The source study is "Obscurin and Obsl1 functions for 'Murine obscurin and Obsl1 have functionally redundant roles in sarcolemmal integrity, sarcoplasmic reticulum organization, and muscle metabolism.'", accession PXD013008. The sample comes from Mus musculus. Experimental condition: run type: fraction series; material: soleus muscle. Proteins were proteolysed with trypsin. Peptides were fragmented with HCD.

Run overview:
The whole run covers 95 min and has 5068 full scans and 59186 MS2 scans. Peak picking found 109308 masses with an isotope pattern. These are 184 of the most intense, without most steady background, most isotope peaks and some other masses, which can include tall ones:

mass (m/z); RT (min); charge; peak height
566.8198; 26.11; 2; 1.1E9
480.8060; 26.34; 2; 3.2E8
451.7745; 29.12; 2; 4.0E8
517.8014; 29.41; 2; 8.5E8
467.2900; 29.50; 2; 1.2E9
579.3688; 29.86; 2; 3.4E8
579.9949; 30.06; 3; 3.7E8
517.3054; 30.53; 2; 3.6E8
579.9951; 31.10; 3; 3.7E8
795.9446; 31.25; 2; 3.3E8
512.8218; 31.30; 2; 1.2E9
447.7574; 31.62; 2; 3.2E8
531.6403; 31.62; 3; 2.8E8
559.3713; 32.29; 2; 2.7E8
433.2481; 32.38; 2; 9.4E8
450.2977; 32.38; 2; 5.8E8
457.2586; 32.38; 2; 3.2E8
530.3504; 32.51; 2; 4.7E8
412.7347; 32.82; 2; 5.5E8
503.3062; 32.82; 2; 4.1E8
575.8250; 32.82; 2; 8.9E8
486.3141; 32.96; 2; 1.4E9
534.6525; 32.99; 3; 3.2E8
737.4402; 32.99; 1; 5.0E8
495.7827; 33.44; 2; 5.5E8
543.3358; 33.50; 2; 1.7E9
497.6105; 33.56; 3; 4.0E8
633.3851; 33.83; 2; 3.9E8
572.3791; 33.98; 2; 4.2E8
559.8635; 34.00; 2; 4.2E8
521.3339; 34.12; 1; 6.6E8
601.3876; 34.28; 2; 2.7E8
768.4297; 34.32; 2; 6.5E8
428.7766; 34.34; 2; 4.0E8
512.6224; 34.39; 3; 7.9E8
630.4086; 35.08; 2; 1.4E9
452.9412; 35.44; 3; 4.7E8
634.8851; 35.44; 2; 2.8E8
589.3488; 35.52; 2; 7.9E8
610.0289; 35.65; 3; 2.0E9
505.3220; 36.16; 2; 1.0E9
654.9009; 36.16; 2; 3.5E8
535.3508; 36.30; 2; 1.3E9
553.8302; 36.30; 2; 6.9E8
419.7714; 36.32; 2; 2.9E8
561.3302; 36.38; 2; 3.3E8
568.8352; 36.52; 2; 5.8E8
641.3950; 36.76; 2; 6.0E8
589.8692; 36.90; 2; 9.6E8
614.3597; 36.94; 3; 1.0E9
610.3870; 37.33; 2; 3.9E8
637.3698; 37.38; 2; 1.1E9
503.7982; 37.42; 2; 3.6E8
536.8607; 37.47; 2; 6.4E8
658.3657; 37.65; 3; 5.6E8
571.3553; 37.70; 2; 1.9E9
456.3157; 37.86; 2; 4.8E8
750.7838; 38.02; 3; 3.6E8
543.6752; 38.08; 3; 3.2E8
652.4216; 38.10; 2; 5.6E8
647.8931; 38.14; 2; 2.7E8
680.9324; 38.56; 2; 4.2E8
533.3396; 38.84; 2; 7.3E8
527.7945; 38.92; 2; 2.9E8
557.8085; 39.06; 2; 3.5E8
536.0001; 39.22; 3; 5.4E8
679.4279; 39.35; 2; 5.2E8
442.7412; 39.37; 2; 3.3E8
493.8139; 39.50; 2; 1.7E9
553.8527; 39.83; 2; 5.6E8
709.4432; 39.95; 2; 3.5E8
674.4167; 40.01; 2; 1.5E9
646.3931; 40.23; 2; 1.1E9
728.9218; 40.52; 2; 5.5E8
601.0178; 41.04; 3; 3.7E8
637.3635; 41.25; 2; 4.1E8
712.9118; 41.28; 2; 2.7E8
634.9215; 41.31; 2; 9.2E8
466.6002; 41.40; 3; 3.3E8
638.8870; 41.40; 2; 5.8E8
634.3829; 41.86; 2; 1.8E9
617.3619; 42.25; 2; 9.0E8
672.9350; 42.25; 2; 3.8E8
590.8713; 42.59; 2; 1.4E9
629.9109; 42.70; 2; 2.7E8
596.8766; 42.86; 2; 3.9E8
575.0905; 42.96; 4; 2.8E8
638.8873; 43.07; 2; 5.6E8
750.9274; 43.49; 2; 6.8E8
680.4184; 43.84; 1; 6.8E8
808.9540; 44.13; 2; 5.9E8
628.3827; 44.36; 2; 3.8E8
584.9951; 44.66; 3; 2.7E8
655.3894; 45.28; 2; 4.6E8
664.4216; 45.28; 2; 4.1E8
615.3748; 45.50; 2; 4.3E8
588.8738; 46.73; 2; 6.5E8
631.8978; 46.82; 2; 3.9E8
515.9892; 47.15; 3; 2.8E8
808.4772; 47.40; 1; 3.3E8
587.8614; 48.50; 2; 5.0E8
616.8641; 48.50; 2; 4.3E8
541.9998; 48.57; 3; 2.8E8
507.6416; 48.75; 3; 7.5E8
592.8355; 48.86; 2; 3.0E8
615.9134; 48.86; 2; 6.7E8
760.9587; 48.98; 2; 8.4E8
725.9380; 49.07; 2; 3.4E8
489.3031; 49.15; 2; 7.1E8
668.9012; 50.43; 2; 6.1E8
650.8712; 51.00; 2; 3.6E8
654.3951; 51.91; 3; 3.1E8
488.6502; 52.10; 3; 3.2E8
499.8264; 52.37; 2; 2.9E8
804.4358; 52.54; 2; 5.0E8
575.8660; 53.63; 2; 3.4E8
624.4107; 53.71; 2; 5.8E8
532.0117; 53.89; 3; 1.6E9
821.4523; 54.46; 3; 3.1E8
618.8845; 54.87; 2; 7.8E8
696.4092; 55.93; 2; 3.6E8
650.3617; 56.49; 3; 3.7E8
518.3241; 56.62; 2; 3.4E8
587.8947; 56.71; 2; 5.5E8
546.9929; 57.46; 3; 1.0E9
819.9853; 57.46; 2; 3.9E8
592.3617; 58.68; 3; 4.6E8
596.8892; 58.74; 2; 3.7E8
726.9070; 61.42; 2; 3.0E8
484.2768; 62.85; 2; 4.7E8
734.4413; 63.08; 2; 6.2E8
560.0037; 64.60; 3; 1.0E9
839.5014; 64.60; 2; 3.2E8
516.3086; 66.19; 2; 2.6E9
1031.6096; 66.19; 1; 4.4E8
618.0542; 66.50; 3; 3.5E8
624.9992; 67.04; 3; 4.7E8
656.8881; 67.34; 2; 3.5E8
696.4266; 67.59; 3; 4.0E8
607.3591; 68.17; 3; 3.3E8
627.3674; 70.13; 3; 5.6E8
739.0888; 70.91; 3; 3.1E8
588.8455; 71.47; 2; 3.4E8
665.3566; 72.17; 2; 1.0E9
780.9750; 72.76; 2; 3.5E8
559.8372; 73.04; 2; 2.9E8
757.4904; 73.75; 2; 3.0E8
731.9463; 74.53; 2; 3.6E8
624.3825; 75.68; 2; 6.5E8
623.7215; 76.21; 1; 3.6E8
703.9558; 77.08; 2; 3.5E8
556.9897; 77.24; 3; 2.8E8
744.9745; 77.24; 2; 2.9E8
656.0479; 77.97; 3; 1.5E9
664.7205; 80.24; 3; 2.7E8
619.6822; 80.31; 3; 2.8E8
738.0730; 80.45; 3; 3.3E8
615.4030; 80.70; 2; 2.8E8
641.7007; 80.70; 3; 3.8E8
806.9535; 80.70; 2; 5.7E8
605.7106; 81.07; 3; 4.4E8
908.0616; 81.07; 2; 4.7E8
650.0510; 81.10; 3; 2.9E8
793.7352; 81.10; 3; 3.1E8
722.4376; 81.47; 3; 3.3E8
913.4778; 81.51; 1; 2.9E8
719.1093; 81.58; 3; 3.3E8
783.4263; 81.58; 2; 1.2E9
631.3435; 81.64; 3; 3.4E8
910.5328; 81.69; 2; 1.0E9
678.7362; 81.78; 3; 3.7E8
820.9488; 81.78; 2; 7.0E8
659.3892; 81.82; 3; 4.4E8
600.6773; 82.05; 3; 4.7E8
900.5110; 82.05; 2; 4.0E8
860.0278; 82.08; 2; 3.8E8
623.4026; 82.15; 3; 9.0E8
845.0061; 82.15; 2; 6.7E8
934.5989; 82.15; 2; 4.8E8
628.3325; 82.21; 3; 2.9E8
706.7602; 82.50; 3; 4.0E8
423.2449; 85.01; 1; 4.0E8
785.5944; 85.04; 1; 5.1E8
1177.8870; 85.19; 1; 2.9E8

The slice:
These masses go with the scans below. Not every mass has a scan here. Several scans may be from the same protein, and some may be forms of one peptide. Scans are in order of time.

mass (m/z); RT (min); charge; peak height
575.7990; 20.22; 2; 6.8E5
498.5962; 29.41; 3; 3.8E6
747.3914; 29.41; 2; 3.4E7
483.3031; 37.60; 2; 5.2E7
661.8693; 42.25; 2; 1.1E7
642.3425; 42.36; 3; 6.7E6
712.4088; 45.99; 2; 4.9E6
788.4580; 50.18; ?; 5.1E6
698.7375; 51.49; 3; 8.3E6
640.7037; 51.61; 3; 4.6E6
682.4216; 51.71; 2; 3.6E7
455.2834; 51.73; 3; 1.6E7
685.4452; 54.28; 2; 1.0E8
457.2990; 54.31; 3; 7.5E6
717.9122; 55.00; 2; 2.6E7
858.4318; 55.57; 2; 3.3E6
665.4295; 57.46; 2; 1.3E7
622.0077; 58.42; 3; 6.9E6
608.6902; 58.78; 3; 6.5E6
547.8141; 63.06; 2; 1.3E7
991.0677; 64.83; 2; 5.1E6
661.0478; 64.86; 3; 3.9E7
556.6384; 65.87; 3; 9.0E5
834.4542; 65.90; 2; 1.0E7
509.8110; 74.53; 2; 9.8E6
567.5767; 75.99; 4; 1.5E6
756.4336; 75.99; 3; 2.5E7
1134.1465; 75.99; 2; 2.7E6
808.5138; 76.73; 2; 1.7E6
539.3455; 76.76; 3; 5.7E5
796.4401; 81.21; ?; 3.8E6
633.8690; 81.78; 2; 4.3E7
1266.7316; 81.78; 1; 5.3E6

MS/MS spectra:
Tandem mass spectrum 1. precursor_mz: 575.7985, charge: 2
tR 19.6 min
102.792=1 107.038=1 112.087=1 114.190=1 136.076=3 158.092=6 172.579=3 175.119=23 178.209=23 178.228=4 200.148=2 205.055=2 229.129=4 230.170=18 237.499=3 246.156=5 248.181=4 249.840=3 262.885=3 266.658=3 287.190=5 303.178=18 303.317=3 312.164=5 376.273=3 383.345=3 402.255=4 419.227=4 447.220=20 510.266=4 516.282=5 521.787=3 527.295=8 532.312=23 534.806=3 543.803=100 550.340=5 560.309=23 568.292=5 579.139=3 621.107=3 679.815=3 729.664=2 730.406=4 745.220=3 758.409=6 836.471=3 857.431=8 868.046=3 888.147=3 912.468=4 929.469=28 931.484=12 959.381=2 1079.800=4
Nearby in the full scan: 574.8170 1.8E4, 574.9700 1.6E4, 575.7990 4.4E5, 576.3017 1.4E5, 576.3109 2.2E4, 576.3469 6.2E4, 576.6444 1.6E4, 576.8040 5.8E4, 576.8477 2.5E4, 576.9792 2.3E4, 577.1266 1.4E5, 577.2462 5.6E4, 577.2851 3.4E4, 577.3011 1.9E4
Peaks accounted for:
y1 +R 175.119
y2 +A 246.156
b1 +[TMT6plex]-G 287.190
b2 +C[Carbamidomethyl] 447.220
b3 +I 560.309
b5 +PT 758.409
y1-NH3 158.092
y2-NH3 229.129
y5-CH4SO 527.295
a2 419.227
a3 532.312
p-CH4SO^2+ 543.803
immonium R-NH3 112.087
whole tag 230.170
Peptide candidates:
* [TMT6plex]-GC[Carbamidomethyl]IPTM[Oxidation]AR, probability 75%

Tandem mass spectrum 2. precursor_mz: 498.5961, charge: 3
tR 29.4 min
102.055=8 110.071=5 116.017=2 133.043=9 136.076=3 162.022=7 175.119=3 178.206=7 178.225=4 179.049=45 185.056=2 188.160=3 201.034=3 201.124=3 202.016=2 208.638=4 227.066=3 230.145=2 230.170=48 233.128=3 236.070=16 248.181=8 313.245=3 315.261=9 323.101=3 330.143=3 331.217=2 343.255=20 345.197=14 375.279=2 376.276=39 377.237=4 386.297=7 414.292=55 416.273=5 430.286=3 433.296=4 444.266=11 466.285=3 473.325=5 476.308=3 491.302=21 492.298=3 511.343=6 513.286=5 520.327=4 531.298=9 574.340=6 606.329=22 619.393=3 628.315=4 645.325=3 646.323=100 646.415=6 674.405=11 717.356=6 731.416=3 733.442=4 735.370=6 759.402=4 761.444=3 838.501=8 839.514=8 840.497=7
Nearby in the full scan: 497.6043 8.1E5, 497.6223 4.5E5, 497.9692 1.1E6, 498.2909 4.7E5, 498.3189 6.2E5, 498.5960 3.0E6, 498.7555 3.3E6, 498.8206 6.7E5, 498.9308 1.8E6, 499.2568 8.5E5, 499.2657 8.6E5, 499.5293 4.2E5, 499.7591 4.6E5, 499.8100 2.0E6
Peaks accounted for:
y1 +K[TMT6plex] 376.276
y2 +D 491.302
y3 +D 606.329
y4 +E 735.370
b1 +[TMT6plex]-D 345.197
b2 +V 444.266
b3 +S 531.298
b4 +D 646.323
b5 +I 759.402
y4-H2O 717.356
b3-H2O 513.286
b4-H2O 628.315
a2 416.273
a5 731.416
immonium E 102.055
whole tag 230.170
Peptide candidates:
* [TMT6plex]-DVSDIEDDK[TMT6plex], probability 99%

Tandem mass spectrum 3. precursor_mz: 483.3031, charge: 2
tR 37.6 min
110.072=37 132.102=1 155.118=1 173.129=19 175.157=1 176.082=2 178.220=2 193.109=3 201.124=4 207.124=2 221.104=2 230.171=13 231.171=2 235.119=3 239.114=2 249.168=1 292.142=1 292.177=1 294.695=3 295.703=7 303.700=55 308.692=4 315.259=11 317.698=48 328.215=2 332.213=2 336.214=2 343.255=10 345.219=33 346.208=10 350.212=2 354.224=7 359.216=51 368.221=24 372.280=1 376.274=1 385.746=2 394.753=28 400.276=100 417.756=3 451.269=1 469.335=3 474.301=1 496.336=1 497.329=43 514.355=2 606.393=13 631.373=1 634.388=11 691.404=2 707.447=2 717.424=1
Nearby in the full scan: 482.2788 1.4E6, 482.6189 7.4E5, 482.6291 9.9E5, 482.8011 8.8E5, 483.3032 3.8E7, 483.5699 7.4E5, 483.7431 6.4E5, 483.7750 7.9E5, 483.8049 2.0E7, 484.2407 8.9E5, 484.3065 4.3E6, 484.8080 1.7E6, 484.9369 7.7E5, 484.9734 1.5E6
Peaks accounted for:
y1 +L 132.102
y2 +V 231.171
b1 +[TMT6plex]-L 343.255
b2 +G 400.276
b3 +P 497.329
b4 +H 634.388
b4^2+ 317.698
b5^2+ +T 368.221
b6^2+ +V 417.756
y4-H2O 451.269
b4-H2O^2+ 308.692
b5-H2O 717.424
b5-H2O^2+ 359.216
a1 315.259
a2 372.280
a3 469.335
a4 606.393
p-H2O^2+ 474.301
int(TV-CO) 173.129
int(TV) 201.124
int(PH-CO) 207.124
int(HT-H2O) 221.104
int(PH) 235.119
int(HT) 239.114
int(GPH) 292.142
immonium H 110.072
whole tag 230.171
Peptide candidates:
* [TMT6plex]-LGPHTVL, probability 95%

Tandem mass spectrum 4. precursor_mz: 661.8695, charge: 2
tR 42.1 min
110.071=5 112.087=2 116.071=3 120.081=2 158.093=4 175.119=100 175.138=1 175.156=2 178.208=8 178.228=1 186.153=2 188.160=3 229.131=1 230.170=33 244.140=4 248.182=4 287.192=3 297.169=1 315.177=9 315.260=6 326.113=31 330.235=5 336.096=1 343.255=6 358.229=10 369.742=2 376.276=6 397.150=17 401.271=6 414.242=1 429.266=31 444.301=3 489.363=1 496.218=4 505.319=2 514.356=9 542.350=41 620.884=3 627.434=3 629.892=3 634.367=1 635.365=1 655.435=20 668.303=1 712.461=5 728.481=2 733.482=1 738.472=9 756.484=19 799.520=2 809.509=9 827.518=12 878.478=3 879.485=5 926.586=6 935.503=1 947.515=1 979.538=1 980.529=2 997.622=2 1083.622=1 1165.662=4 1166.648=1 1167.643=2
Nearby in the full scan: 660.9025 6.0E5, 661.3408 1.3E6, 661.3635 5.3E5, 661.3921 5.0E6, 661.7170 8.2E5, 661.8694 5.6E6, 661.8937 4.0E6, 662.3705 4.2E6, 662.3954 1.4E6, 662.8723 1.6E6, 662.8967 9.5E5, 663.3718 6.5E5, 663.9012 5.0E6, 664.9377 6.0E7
Peaks accounted for:
y1 +R 175.119
y2 +C[Trioxidation] 326.113
y3 +A 397.150
y4 +V 496.218
y6 +TA 668.303
b1 +[TMT6plex]-G 287.192
b2 +A 358.229
b3 +A 429.266
b4 +L 542.350
b5 +I 655.435
b6 +T 756.484
b7 +A 827.518
b8 +V 926.586
b9 +A 997.622
y1-NH3 158.093
b6-H2O 738.472
b7-H2O 809.509
a2 330.235
a3 401.271
a4 514.356
a7 799.520
immonium R-NH3 112.087
whole tag 230.170
Peptide candidates:
* [TMT6plex]-GAALITAVAC[Trioxidation]R, probability 90%

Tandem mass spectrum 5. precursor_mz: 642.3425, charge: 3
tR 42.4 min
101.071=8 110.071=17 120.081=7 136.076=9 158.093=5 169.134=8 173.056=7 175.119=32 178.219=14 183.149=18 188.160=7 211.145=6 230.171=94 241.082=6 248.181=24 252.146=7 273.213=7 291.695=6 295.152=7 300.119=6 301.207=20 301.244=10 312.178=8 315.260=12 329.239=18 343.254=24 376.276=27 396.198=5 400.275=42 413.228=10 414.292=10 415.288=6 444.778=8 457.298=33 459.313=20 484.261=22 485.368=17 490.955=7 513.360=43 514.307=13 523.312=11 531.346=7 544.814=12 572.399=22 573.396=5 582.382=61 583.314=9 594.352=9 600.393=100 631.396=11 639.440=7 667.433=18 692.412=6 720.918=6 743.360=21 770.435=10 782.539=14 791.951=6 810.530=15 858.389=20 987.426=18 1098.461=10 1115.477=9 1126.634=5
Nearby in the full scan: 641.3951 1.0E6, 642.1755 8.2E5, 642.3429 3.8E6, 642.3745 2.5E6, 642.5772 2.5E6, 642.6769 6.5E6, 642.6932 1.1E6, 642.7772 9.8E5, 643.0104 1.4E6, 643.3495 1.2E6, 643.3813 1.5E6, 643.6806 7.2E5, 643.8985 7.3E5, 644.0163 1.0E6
Peaks accounted for:
y1 +R 175.119
y2 +H 312.178
y3 +T 413.228
y4 +A 484.261
y6 +C[Carbamidomethyl]V 743.360
y7 +D 858.389
y8 +E 987.426
y9 +Q 1115.477
b1 +[TMT6plex]-L 343.254
b2 +G 400.275
b3 +L 513.360
b4 +S 600.393
b6 +PL 810.530
y1-NH3 158.093
y2-NH3 295.152
y3-NH3 396.198
y9-NH3 1098.461
b4-H2O 582.382
a1 315.260
a3 485.368
a4 572.399
a6 782.539
int(PL-CO) 183.149
int(PL) 211.145
immonium Q 101.071
immonium H 110.071
whole tag 230.171
Peptide candidates:
* [TMT6plex]-LGLSPLQEDC[Carbamidomethyl]VATHR, probability 99%

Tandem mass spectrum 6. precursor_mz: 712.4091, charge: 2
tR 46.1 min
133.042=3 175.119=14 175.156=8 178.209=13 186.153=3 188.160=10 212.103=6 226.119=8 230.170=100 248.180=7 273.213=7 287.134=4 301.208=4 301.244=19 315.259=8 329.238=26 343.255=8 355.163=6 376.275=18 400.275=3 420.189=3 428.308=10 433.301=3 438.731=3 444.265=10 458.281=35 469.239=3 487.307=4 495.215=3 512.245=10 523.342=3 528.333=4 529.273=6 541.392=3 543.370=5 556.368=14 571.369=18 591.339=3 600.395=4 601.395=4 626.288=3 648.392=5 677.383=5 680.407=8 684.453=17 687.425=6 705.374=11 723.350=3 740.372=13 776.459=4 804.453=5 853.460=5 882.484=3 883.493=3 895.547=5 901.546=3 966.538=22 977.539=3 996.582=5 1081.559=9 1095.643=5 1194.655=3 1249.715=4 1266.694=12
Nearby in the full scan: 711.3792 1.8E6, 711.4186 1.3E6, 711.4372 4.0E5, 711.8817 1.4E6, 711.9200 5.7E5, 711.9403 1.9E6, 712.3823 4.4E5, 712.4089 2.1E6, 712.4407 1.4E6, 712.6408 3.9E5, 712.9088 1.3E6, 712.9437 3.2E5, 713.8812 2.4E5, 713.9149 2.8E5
Peaks accounted for:
y1 +R 175.119
y4 +PQE 529.273
y6 +PN 740.372
y7 +I 853.460
y8 +I 966.538
y9 +D 1081.559
b1 +[TMT6plex]-I 343.255
b2 +D 458.281
b3 +I 571.369
b4 +I 684.453
b6 +PN 895.547
b9 +PQE 1249.715
y2-NH3 287.134
y4-NH3 512.245
y5-NH3 626.288
y6-NH3 723.350
a1 315.259
a3 543.370
int(PQE) 355.163
whole tag 230.170
Peptide candidates:
* [TMT6plex]-IDIIPNPQER, probability 99%

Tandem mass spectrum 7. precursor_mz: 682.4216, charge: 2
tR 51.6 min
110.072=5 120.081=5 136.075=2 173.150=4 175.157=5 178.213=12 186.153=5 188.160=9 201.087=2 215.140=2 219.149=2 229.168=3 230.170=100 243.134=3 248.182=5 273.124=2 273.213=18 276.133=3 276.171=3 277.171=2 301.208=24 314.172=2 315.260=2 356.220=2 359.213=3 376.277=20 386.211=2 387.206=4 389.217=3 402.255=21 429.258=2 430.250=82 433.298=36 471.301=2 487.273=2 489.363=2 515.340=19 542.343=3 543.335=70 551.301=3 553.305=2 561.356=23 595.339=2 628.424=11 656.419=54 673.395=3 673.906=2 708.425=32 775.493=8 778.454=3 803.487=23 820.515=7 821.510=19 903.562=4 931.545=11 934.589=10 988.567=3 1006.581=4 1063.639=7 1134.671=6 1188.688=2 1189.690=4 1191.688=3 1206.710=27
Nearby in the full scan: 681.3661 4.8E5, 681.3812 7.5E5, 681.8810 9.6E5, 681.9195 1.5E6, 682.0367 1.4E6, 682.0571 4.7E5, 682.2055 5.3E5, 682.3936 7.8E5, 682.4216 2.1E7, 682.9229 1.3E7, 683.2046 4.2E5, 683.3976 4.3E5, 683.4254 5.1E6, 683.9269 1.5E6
Peaks accounted for:
y1 +K[TMT6plex] 376.277
y2 +G 433.298
y3 +Q 561.356
y4 +F 708.425
y5 +L 821.510
y6 +L 934.589
y7 +E 1063.639
b1 +[TMT6plex]-A 301.208
b2 +E 430.250
b3 +L 543.335
b4 +L 656.419
b5 +F 803.487
b6 +Q 931.545
b7 +G 988.567
a1 273.213
a2 402.255
a3 515.340
a4 628.424
a5 775.493
p-NH3^2+ 673.906
int(EL-CO) 215.140
int(EL) 243.134
int(FQ) 276.133
int(ELL) 356.220
int(LFQ) 389.217
immonium F 120.081
whole tag 230.170
Peptide candidates:
* [TMT6plex]-AELLFQGK[TMT6plex], probability 99%

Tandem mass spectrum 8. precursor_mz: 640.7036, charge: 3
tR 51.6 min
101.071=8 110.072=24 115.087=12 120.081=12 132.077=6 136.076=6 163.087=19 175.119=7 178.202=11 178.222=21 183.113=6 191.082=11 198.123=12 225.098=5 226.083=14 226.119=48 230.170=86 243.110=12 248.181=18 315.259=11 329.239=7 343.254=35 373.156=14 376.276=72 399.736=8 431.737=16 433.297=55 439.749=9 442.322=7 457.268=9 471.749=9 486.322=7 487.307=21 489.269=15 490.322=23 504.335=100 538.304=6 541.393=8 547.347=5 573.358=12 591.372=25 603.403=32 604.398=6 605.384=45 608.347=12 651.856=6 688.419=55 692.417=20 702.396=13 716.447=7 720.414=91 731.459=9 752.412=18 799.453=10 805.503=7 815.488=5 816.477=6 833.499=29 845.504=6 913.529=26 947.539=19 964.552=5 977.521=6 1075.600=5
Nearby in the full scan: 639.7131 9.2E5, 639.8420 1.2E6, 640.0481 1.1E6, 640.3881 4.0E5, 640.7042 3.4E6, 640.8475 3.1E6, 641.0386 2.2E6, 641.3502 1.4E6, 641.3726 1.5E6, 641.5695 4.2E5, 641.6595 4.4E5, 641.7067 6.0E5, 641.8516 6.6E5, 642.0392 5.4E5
Peaks accounted for:
y1 +K[TMT6plex] 376.276
y2 +Q 504.335
y3 +V 603.403
y4 +Q 731.459
y5 +N 845.504
b1 +[TMT6plex]-L 343.254
b2 +F 490.322
b3 +T 591.372
b4 +E 720.414
b5 +L 833.499
b6 +N 947.539
b7 +Q 1075.600
y2-H2O 486.322
y2-NH3 487.307
b3-H2O 573.358
b4-H2O 702.396
b5-H2O 815.488
a1 315.259
a4 692.417
a5 805.503
int(NQ) 243.110
immonium Q 101.071
immonium F 120.081
whole tag 230.170
Peptide candidates:
* [TMT6plex]-LFTELNQNQVQK[TMT6plex], probability 99%

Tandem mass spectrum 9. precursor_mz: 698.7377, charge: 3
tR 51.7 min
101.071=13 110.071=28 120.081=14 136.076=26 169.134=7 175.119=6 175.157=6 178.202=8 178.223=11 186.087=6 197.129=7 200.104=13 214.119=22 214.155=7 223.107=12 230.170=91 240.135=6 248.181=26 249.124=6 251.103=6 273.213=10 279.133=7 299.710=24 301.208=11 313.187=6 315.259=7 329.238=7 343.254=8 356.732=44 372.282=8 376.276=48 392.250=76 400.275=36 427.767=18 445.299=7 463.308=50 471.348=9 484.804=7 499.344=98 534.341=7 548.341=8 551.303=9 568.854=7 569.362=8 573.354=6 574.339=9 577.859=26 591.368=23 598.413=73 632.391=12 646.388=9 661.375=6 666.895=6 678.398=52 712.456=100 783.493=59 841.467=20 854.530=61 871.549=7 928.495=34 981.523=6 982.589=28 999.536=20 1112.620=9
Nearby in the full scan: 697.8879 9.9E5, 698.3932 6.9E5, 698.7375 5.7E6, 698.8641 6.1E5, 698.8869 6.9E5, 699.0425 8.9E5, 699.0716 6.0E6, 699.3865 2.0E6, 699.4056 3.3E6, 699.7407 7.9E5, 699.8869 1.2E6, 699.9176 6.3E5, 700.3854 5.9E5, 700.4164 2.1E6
Peaks accounted for:
y1 +K[TMT6plex] 376.276
y2 +S 463.308
y3 +Q 591.368
y4 +S 678.398
y5 +Y 841.467
y6 +S 928.495
y7 +A 999.536
y8 +L 1112.620
b1 +[TMT6plex]-A 301.208
b2 +V 400.275
b3 +V 499.344
b4 +V 598.413
b5 +N 712.456
b6 +A 783.493
b7 +A 854.530
b8 +Q 982.589
y2-H2O 445.299
y3-H2O 573.354
y3-NH3 574.339
y4-NH3 661.375
y7-H2O 981.523
a1 273.213
a2 372.282
a3 471.348
int(NA) 186.087
int(AQ) 200.104
int(VN) 214.119
int(SY-CO) 223.107
int(SY) 251.103
int(VVN) 313.187
immonium Q 101.071
immonium Y 136.076
whole tag 230.170
Peptide candidates:
* [TMT6plex]-AVVVNAAQLASYSQSK[TMT6plex], probability 99%

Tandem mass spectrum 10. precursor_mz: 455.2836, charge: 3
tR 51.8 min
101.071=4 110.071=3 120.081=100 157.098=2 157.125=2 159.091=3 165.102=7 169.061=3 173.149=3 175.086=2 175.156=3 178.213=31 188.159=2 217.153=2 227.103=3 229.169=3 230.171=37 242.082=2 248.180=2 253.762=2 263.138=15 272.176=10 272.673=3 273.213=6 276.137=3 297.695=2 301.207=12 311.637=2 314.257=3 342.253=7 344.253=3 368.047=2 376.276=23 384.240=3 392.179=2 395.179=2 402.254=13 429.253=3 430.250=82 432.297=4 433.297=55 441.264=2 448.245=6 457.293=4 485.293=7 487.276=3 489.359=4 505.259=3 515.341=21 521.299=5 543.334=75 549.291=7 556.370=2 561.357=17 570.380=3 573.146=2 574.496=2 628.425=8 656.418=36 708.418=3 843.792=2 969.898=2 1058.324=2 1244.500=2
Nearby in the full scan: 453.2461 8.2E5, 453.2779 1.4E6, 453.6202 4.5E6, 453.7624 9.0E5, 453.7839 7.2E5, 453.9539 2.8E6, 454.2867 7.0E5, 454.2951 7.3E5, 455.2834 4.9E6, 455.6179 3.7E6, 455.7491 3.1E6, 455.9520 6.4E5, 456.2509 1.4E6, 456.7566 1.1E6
Same neutral mass as scan 7, in a different charge state and at about the same time. Shared peaks include scan 7's b1, b2, b3, b4, y1, y2, y3 and y4.
Peaks accounted for:
y1 +K[TMT6plex] 376.276
y2 +G 433.297
y2^2+ 217.153
y3 +Q 561.357
y4 +F 708.418
b1 +[TMT6plex]-A 301.207
b2 +E 430.250
b3 +L 543.334
b4 +L 656.418
a1 273.213
a2 402.254
a3 515.341
a4 628.425
immonium Q 101.071
immonium F 120.081
whole tag 230.171
Peptide candidates:
* [TMT6plex]-AELLFQGK[TMT6plex], probability 99%

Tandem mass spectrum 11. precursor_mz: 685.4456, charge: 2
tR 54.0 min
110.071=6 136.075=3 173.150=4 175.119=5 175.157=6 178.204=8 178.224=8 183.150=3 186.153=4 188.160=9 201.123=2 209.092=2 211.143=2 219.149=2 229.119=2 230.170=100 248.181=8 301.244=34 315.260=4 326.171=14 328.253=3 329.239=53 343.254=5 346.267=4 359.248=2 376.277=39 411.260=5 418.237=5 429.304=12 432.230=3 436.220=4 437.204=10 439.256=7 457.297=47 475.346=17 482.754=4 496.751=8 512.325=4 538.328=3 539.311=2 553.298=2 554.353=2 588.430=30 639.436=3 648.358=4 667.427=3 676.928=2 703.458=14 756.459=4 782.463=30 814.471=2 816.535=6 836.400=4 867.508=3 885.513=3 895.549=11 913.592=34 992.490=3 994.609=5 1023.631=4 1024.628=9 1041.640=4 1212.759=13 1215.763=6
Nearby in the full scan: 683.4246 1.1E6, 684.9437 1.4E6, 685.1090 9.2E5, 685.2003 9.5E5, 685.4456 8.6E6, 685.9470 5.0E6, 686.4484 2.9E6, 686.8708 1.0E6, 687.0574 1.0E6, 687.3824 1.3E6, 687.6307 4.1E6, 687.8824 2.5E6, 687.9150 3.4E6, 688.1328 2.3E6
Peaks accounted for:
y1 +K[TMT6plex] 376.277
y2 +V 475.346
y3 +L 588.430
y4 +D 703.458
y5 +L 816.535
y6 +P 913.592
y7 +Q 1041.640
b1 +[TMT6plex]-V 329.239
b2 +Q 457.297
b3 +P 554.353
b4 +L 667.427
b5 +D 782.463
b6 +L 895.549
b7 +V 994.609
y1-NH3 359.248
y7-H2O 1023.631
y7-NH3 1024.628
y7-H2O^2+ 512.325
a1 301.244
a2 429.304
a4 639.436
p-NH3^2+ 676.928
int(PL-CO) 183.150
int(LD-CO) 201.123
int(PL) 211.143
int(LD) 229.119
int(PLD) 326.171
int(PLDL) 439.256
int(PLDLV) 538.328
whole tag 230.170
Peptide candidates:
* [TMT6plex]-VQPLDLVK[TMT6plex], probability 99%

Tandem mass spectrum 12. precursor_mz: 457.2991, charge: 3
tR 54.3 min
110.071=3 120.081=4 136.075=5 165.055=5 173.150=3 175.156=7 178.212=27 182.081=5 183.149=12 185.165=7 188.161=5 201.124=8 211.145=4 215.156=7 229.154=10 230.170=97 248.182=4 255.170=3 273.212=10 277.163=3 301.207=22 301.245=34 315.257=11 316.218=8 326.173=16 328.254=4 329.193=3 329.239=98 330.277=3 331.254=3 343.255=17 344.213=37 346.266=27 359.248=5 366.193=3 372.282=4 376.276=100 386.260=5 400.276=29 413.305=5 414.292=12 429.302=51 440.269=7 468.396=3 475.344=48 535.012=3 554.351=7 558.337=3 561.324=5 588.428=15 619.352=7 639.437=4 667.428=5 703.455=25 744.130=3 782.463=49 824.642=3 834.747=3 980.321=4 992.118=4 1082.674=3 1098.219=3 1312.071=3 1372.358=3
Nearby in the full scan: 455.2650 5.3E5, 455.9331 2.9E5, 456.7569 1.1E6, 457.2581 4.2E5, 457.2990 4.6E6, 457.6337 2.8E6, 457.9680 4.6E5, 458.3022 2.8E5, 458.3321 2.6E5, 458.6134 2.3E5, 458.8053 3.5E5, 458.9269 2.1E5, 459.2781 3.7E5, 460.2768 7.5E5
The same neutral mass as scan 11, at another charge and at about the same time. The peaks in common include scan 11's b1, b3, b4, b5, y1, y2, y3 and y4.
Peaks accounted for:
y1 +K[TMT6plex] 376.276
y2 +V 475.344
y3 +L 588.428
y4 +D 703.455
b1 +[TMT6plex]-V 329.239
b3 +QP 554.351
b4 +L 667.428
b5 +D 782.463
y1-NH3 359.248
b2-NH3 440.269
a1 301.245
a2 429.302
a4 639.437
int(PL-CO) 183.149
int(PL) 211.145
int(PLD) 326.173
whole tag 230.170
Peptide candidates:
* [TMT6plex]-VQPLDLVK[TMT6plex], probability 99%

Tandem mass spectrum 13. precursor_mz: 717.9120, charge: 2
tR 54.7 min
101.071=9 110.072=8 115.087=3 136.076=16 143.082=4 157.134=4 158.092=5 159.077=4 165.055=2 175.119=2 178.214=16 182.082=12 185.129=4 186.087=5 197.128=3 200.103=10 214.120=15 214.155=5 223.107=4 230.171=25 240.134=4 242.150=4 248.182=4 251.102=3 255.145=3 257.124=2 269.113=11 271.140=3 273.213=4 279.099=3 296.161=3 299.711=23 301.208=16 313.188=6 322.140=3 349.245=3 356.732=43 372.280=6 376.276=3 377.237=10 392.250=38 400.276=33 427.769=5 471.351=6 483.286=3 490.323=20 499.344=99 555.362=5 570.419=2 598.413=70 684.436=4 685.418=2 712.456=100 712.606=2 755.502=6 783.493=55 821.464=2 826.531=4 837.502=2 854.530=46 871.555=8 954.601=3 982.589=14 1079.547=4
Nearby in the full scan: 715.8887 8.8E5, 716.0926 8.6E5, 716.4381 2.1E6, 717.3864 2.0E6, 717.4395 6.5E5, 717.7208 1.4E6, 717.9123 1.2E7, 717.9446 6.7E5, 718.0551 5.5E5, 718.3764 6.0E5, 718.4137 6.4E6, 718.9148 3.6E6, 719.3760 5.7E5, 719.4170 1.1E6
Against scan 9, the neutral mass is about 659.38 Da lighter. Recurring here: that scan's b1, b2, b3, b4, b5, b6, b7 and b8. Moved by the same mass: that scan's y5 to 182.082 (y1 here), y6 to 269.113 (y2 here).
Peaks accounted for:
y1 +Y 182.082
y2 +S 269.113
b1 +[TMT6plex]-A 301.208
b2 +V 400.276
b3 +V 499.344
b4 +V 598.413
b5 +N 712.456
b6 +A 783.493
b7 +A 854.530
b8 +Q 982.589
y2-H2O 251.102
y3-H2O 322.140
b7-NH3 837.502
a1 273.213
a2 372.280
a3 471.351
a4 570.419
a6 755.502
a7 826.531
int(AA-CO) 115.087
int(AA) 143.082
int(LA-CO) 157.134
int(NA-CO) 158.092
int(AS) 159.077
int(LA) 185.129
int(NA) 186.087
int(AQ) 200.103
int(VN) 214.120
int(QL-CO) 214.155
int(QL) 242.150
int(NAA) 257.124
int(AAQ) 271.140
int(VVN) 313.188
immonium Q 101.071
immonium Y 136.076
whole tag 230.171
Peptide candidates:
* [TMT6plex]-AVVVNAAQLASY, probability 99%

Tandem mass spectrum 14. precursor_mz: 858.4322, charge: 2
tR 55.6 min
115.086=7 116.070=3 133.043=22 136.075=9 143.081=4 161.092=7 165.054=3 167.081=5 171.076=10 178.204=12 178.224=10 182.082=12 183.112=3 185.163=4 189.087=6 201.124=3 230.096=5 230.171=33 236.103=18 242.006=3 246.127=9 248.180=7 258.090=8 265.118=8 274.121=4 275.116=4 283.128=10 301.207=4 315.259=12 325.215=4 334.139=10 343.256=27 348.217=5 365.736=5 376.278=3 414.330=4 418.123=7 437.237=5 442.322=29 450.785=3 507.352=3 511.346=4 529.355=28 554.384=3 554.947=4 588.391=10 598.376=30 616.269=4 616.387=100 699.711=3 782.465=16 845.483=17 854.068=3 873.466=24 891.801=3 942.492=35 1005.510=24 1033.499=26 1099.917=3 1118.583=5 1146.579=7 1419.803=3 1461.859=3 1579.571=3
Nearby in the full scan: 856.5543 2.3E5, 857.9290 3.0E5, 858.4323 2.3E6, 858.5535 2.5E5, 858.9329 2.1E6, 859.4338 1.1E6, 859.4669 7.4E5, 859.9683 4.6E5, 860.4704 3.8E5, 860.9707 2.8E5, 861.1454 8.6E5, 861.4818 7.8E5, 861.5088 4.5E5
Peaks accounted for:
y1 +Y 182.082
y2 +T 283.128
b1 +[TMT6plex]-L 343.256
b2 +V 442.322
b3 +S 529.355
b4 +S 616.387
b6 +PC[Carbamidomethyl] 873.466
b7 +C[Carbamidomethyl] 1033.499
b8 +I 1146.579
y2-H2O 265.118
b3-H2O 511.346
b4-H2O 598.376
a1 315.259
a2 414.330
a4 588.391
a7 1005.510
a8 1118.583
int(TS-CO) 161.092
int(TS-H2O) 171.076
int(VT-H2O) 183.112
int(TS) 189.087
int(VT) 201.124
int(PC[Carbamidomethyl]-CO) 230.096
int(C[Carbamidomethyl]I-CO) 246.127
int(PC[Carbamidomethyl]) 258.090
int(C[Carbamidomethyl]I) 274.121
int(PC[Carbamidomethyl]C[Carbamidomethyl]) 418.123
immonium C(cam) 133.043
immonium Y 136.075
whole tag 230.171
Peptide candidates:
* [TMT6plex]-LVSSPC[Carbamidomethyl]C[Carbamidomethyl]IVTSTY, probability 99%

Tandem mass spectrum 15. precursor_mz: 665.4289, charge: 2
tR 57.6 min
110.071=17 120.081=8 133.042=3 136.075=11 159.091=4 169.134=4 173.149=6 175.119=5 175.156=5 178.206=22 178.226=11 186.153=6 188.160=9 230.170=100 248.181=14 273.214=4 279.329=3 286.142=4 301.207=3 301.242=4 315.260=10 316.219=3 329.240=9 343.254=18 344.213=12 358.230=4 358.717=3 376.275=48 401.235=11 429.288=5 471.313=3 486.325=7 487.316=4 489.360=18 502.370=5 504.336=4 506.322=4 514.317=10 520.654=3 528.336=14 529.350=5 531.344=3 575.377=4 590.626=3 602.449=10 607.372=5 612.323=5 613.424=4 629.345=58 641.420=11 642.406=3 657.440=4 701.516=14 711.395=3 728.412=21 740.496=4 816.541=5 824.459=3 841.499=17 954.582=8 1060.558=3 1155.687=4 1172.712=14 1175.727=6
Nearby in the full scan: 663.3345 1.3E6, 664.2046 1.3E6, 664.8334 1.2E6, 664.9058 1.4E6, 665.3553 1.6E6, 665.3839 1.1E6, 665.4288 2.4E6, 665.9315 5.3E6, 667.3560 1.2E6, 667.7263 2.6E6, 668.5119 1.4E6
Peaks accounted for:
y1 +K[TMT6plex] 376.275
y2 +L 489.360
y3 +L 602.449
y4 +V 701.516
y5 +D 816.541
b1 +[TMT6plex]-N 344.213
b2 +G 401.235
b3 +L 514.317
b4 +D 629.345
b5 +V 728.412
b6 +L 841.499
b7 +L 954.582
b4-NH3 612.323
a1 316.219
a3 486.325
int(GLD) 286.142
whole tag 230.170
Peptide candidates:
* [TMT6plex]-NGLDVLLK[TMT6plex], probability 99%

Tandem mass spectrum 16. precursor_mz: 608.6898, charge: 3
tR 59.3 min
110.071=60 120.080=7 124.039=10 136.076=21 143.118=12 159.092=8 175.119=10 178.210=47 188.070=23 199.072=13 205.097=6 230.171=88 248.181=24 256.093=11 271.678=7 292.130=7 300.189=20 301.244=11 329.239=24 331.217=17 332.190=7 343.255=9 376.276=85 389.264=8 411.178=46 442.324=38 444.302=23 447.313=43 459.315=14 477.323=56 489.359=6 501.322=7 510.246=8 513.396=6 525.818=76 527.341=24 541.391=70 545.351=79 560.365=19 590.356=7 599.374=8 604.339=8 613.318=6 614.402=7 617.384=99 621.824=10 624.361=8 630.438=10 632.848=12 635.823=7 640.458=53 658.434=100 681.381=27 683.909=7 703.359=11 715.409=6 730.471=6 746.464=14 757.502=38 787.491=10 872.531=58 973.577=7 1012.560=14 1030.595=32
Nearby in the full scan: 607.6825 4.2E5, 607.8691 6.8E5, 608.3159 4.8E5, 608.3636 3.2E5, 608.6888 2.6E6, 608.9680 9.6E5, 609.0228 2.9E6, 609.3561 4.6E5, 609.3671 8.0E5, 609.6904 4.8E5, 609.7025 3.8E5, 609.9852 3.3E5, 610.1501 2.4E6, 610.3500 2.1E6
Peaks accounted for:
y1 +K[TMT6plex] 376.276
y2 +T 477.323
y3 +M[Oxidation] 624.361
y4 +G 681.381
b1 +[TMT6plex]-T 331.217
b2 +L 444.302
b3 +T 545.351
b4 +L 658.434
b5 +V 757.502
b6 +D 872.531
b7 +T 973.577
b8 +G 1030.595
y2-H2O 459.315
y3-CH4SO 560.365
y4-CH4SO 617.384
y4-H2O^2+ 332.190
y5-CH4SO 730.471
y6-CH4SO 787.491
b3-H2O 527.341
a4 630.438
whole tag 230.171
Peptide candidates:
* [TMT6plex]-TLTLVDTGIGM[Oxidation]TK[TMT6plex], probability 60%
* [TMT6plex]-TLTIVDTGIGM[Oxidation]TK[TMT6plex], probability 40%

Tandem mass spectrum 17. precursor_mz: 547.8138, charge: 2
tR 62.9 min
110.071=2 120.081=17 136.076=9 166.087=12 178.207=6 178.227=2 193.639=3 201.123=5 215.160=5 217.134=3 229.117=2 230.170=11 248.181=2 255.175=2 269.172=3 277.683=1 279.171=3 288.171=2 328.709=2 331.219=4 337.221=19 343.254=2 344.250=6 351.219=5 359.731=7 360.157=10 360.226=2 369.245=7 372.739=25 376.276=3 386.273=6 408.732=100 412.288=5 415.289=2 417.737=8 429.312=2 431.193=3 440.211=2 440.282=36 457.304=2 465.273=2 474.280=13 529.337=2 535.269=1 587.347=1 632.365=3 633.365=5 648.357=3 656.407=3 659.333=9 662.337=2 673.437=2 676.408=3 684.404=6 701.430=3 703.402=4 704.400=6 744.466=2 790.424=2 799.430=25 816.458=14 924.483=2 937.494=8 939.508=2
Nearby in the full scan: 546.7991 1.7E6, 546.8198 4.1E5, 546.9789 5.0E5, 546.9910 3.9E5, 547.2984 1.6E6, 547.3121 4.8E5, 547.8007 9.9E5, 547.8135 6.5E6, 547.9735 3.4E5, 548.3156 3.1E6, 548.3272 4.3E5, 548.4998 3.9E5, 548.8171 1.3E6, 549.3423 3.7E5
Peaks accounted for:
y1 +F 166.087
y2 +L 279.171
b1 +[TMT6plex]-R 386.273
b4 +APF 701.430
b4^2+ 351.219
b5 +D 816.458
b5^2+ 408.732
b6^2+ +L 465.273
b2-NH3 440.282
b4-NH3 684.404
b5-NH3 799.430
a2 429.312
a4 673.437
int(DL-CO) 201.123
int(DL) 229.117
int(PFD) 360.157
int(APFD) 431.193
immonium F 120.081
whole tag 230.170
Peptide candidates:
* [TMT6plex]-RAPFDLF, probability 95%

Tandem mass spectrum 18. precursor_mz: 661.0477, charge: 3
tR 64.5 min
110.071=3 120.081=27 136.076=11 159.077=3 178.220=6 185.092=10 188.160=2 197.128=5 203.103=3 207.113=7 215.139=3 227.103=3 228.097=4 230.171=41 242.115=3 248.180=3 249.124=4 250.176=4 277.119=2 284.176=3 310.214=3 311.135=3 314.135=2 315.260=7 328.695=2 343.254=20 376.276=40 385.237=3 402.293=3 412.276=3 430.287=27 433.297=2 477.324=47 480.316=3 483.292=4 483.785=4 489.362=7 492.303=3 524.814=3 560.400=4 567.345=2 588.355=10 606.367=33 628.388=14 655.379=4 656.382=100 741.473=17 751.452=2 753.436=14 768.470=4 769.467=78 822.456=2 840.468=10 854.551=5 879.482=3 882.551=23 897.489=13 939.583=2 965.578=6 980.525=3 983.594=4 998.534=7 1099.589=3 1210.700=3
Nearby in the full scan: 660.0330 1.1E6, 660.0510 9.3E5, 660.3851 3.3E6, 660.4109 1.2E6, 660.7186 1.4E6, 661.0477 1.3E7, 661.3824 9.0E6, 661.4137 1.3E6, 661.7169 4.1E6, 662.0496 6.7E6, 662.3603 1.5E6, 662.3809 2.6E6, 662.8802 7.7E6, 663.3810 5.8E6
Peaks accounted for:
y1 +K[TMT6plex] 376.276
y2 +T 477.324
y3 +E 606.367
y4 +F 753.436
y5 +S 840.468
y6 +G 897.489
y7 +T 998.534
y8 +T 1099.589
b1 +[TMT6plex]-L 343.254
b2 +S 430.287
b4 +PE 656.382
b5 +L 769.467
b6 +L 882.551
b7 +T 983.594
y3-H2O 588.355
y5-H2O 822.456
y6-H2O 879.482
y7-H2O 980.525
b2-H2O 412.276
b5-H2O 751.452
b10-H2O 1210.700
a1 315.260
a2 402.293
a4 628.388
a5 741.473
a6 854.551
int(TG) 159.077
int(SP) 185.092
int(LT-H2O) 197.128
int(TT) 203.103
int(LT) 215.139
int(PE) 227.103
int(FE-CO) 249.124
int(FE) 277.119
int(SPE) 314.135
immonium F 120.081
whole tag 230.171
Peptide candidates:
* [TMT6plex]-LSPELLTTGSFETK[TMT6plex], probability 99%

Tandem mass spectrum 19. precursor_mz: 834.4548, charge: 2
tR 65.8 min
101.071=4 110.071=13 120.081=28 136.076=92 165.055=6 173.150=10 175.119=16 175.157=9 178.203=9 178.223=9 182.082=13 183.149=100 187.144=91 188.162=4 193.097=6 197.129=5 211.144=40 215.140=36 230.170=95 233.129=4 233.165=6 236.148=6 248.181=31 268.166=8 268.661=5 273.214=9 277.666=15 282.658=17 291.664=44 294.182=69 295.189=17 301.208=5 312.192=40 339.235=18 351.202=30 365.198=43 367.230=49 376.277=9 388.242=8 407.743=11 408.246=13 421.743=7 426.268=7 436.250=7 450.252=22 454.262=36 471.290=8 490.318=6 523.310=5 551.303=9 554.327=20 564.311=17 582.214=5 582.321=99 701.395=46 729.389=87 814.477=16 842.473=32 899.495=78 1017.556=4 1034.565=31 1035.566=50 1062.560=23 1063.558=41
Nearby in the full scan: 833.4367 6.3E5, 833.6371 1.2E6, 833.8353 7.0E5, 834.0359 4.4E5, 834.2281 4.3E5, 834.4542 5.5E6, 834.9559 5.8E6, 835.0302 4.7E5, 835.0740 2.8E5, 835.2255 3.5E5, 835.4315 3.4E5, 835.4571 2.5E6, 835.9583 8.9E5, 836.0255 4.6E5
Peaks accounted for:
y1 +Y 182.082
b1 +[TMT6plex]-H 367.230
b2 +S 454.262
b3 +Q 582.321
b4 +F 729.389
b5 +I 842.473
b6 +G 899.495
b6^2+ 450.252
b7 +Y 1062.560
b2-H2O 436.250
b3-H2O 564.311
a1 339.235
a2 426.268
a3 554.327
a4 701.395
a5 814.477
a7 1034.565
int(PIT-H2O) 294.182
int(PIT) 312.192
immonium Q 101.071
immonium H 110.071
immonium F 120.081
immonium Y 136.076
whole tag 230.170
Peptide candidates:
* [TMT6plex]-HSQFIGYPITLY, probability 99%

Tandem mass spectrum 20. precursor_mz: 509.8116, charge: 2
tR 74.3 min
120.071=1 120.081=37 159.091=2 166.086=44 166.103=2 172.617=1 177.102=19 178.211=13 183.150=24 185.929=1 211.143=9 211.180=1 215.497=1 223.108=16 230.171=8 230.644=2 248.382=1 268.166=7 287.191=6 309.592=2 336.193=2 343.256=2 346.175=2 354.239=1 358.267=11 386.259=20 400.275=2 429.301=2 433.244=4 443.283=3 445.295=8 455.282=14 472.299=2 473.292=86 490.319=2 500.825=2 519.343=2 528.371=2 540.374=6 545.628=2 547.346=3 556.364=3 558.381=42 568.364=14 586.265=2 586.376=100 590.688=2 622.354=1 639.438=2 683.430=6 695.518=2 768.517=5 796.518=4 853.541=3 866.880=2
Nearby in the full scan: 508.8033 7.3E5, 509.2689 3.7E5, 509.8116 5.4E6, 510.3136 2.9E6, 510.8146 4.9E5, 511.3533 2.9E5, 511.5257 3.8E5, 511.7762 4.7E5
Peaks accounted for:
y1 +F 166.086
y2 +G 223.108
y3 +L 336.193
y4 +P 433.244
b1 +[TMT6plex]-G 287.191
b2 +V 386.259
b3 +S 473.292
b4 +L 586.376
b5 +P 683.430
b6 +L 796.518
b7 +G 853.541
b3-H2O 455.282
b4-H2O 568.364
a2 358.267
a3 445.295
a4 558.381
a6 768.517
int(LP-CO) 183.150
int(LP) 211.143
int(PLG) 268.166
immonium F 120.081
whole tag 230.171
Peptide candidates:
* [TMT6plex]-GVSLPLGF, probability 99%

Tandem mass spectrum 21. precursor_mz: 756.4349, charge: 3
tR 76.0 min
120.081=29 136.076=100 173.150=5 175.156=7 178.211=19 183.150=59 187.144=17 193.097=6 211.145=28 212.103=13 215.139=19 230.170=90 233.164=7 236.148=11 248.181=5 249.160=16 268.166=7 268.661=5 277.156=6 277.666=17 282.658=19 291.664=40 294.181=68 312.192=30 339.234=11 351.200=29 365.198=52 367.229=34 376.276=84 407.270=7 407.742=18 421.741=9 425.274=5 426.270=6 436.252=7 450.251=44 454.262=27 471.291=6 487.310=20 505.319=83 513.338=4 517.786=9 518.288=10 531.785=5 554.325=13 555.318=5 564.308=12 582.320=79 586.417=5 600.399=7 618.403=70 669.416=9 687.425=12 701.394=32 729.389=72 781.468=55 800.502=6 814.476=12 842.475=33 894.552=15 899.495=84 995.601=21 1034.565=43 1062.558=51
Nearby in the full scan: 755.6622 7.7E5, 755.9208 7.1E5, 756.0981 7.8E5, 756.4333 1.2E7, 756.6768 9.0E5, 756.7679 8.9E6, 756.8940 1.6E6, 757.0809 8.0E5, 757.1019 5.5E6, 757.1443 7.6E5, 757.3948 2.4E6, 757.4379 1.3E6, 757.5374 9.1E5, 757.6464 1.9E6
Compared with scan 19, this peptide measures about 599.39 Da heavier. The peaks in common include that scan's b1, b2, b3, b4, b5, b6, b6^2+ and b7. Moved by the same mass: scan 19's y1 to 781.468 (y4 here).
Peaks accounted for:
y1 +K[TMT6plex] 376.276
y2 +E 505.319
y3 +L 618.403
y4 +Y 781.468
y5 +L 894.552
y6 +T 995.601
b1 +[TMT6plex]-H 367.229
b2 +S 454.262
b3 +Q 582.320
b3^2+ 291.664
b4 +F 729.389
b4^2+ 365.198
b5 +I 842.475
b5^2+ 421.741
b6 +G 899.495
b6^2+ 450.251
b7 +Y 1062.558
b7^2+ 531.785
y2-H2O 487.310
b2-H2O 436.252
b3-H2O 564.308
b3-H2O^2+ 282.658
a1 339.234
a2 426.270
a3 554.325
a4 701.394
a5 814.476
a7 1034.565
int(PI-CO) 183.150
int(IT-CO) 187.144
int(PI) 211.145
int(IT) 215.139
int(LY-CO) 249.160
int(LY) 277.156
int(PIT-H2O) 294.181
int(PIT) 312.192
int(PITL) 425.274
immonium F 120.081
immonium Y 136.076
whole tag 230.170
Peptide candidates:
* [TMT6plex]-HSQFIGYPITLYLEK[TMT6plex], probability 99%

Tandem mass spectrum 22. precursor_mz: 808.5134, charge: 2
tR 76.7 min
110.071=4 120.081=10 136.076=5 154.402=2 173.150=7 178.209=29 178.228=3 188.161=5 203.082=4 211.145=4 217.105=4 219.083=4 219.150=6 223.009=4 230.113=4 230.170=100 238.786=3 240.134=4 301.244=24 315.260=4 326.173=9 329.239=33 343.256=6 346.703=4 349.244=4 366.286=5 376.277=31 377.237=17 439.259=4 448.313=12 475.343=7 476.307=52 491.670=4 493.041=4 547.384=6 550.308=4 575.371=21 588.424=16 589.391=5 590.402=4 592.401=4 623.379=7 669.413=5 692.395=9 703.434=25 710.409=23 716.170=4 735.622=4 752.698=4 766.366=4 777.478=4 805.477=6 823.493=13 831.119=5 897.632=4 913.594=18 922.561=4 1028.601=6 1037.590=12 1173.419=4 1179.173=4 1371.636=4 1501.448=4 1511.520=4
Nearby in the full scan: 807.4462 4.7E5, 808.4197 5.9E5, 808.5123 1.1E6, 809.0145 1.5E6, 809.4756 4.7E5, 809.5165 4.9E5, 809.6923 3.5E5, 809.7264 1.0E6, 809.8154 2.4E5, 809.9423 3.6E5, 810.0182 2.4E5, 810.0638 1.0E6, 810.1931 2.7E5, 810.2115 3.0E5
Relative to scan 11, the neutral mass is about 246.14 Da heavier. Recurring here: scan 11's b1, y1, y2, y3 and y6. Moved by the same mass: scan 11's b2 to 703.434 (b4 here), b5 to 1028.601 (b7 here).
Peaks accounted for:
y1 +K[TMT6plex] 376.277
y2 +V 475.343
y3 +L 588.424
y6 +PLD 913.594
b1 +[TMT6plex]-V 329.239
b2 +F 476.307
b3 +V 575.371
b4 +Q 703.434
b7 +PLD 1028.601
a1 301.244
a2 448.313
a3 547.384
int(PLD) 326.173
int(PLDL) 439.259
immonium F 120.081
whole tag 230.170
Peptide candidates:
* [TMT6plex]-VFVQPLDLVK[TMT6plex], probability 99%

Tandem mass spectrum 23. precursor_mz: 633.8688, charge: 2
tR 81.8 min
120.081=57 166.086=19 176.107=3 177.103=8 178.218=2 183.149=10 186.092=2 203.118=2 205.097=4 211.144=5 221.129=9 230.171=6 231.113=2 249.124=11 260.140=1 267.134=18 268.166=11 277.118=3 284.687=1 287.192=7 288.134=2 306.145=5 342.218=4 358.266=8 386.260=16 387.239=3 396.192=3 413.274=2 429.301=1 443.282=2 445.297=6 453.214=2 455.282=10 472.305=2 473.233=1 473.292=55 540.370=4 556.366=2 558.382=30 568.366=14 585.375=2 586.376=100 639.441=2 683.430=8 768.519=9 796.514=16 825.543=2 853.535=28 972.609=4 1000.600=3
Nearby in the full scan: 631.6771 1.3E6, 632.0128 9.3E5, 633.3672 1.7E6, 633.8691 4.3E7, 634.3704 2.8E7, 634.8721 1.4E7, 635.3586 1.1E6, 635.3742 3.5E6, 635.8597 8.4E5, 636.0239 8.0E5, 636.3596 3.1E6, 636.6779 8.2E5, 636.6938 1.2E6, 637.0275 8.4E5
Compared with scan 20, the neutral mass is about 248.11 Da heavier. Recurring here: scan 20's b1, b2, b3, b4, b5, b6, b7 and y1.
Peaks accounted for:
y1 +F 166.086
y2 +T 267.134
b1 +[TMT6plex]-G 287.192
b2 +V 386.260
b3 +S 473.292
b4 +L 586.376
b5 +P 683.430
b6 +L 796.514
b7 +G 853.535
b8 +F 1000.600
y2-H2O 249.124
y3-H2O 396.192
y4-H2O 453.214
b3-H2O 455.282
b4-H2O 568.366
a2 358.266
a3 445.297
a4 558.382
a6 768.519
a7 825.543
a8 972.609
int(GF-CO) 177.103
int(LP-CO) 183.149
int(GF) 205.097
int(LP) 211.144
int(PLG) 268.166
int(GFT-H2O) 288.134
int(GFT) 306.145
immonium F 120.081
whole tag 230.171
Peptide candidates:
* [TMT6plex]-GVSLPLGFTF, probability 99%

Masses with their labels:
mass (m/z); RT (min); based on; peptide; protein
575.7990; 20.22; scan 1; [TMT6plex]-GC[Carbamidomethyl]IPTM[Oxidation]AR (uncertain); Slc25a11, if the peptide is right
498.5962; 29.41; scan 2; [TMT6plex]-DVSDIEDDK[TMT6plex]; Hk2
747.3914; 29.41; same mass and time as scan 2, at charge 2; [TMT6plex]-DVSDIEDDK[TMT6plex]; Hk2
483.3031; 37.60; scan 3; [TMT6plex]-LGPHTVL; Slc25a11
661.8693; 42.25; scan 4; [TMT6plex]-GAALITAVAC[Trioxidation]R; Hk2
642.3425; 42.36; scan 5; [TMT6plex]-LGLSPLQEDC[Carbamidomethyl]VATHR; Hk2
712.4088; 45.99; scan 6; [TMT6plex]-IDIIPNPQER; Hsp90ab1
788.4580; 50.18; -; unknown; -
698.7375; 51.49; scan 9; [TMT6plex]-AVVVNAAQLASYSQSK[TMT6plex]; Slc25a11
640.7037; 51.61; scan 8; [TMT6plex]-LFTELNQNQVQK[TMT6plex]; Hk2
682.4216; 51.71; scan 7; [TMT6plex]-AELLFQGK[TMT6plex]; Hk2
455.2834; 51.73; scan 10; [TMT6plex]-AELLFQGK[TMT6plex]; Hk2
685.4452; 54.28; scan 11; [TMT6plex]-VQPLDLVK[TMT6plex]; Slc25a11
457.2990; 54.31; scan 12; [TMT6plex]-VQPLDLVK[TMT6plex]; Slc25a11
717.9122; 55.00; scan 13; [TMT6plex]-AVVVNAAQLASY; Slc25a11
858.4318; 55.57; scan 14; [TMT6plex]-LVSSPC[Carbamidomethyl]C[Carbamidomethyl]IVTSTY; Hsp90ab1
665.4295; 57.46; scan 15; [TMT6plex]-NGLDVLLK[TMT6plex]; Slc25a11
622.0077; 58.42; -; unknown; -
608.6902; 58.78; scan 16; [TMT6plex]-TLTLVDTGIGM[Oxidation]TK[TMT6plex] (I or L uncertain); Hsp90ab1 (or a close relative)
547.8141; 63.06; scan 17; [TMT6plex]-RAPFDLF; Hsp90ab1 (or a close relative)
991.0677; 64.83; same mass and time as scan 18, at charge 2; [TMT6plex]-LSPELLTTGSFETK[TMT6plex]; Hk2
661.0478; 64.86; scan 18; [TMT6plex]-LSPELLTTGSFETK[TMT6plex]; Hk2
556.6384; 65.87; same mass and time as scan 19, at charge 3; [TMT6plex]-HSQFIGYPITLY; Hsp90ab1
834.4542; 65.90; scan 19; [TMT6plex]-HSQFIGYPITLY; Hsp90ab1
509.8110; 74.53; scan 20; [TMT6plex]-GVSLPLGF; Hk2
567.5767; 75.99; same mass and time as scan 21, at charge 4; [TMT6plex]-HSQFIGYPITLYLEK[TMT6plex]; Hsp90ab1
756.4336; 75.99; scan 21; [TMT6plex]-HSQFIGYPITLYLEK[TMT6plex]; Hsp90ab1
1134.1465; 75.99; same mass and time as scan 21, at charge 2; [TMT6plex]-HSQFIGYPITLYLEK[TMT6plex]; Hsp90ab1
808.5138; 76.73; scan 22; [TMT6plex]-VFVQPLDLVK[TMT6plex]; Slc25a11
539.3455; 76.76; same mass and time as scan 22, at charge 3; [TMT6plex]-VFVQPLDLVK[TMT6plex]; Slc25a11
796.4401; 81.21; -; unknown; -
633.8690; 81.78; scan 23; [TMT6plex]-GVSLPLGFTF; Hk2
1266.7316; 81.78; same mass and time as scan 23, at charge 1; [TMT6plex]-GVSLPLGFTF; Hk2

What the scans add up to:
- Scans 2, 4, 5, 7, 8, 10, 18, 20 and 23: 8 peptides of Hexokinase-2 (Hk2, O08528). These scans cover residues 10-21, 316-346, 359-373, 593-602 and 900-910 of its 917 residues.
- Scans 3, 9, 11, 12, 13, 15 and 22: 6 peptides of Mitochondrial 2-oxoglutarate/malate carrier protein (Slc25a11, Q9CR62). These scans cover residues 37-46, 191-206, 261-268 and 289-295 of its 314 residues. Scan 1 may belong here too.
- Scans 6, 14, 16, 17, 19 and 21: 6 peptides of Heat shock protein HSP 90-beta (Hsp90ab1, P11499). These scans cover residues 73-95, 205-219, 338-344 and 584-596 of its 724 residues. 2 of the peptides could also come from a close relative.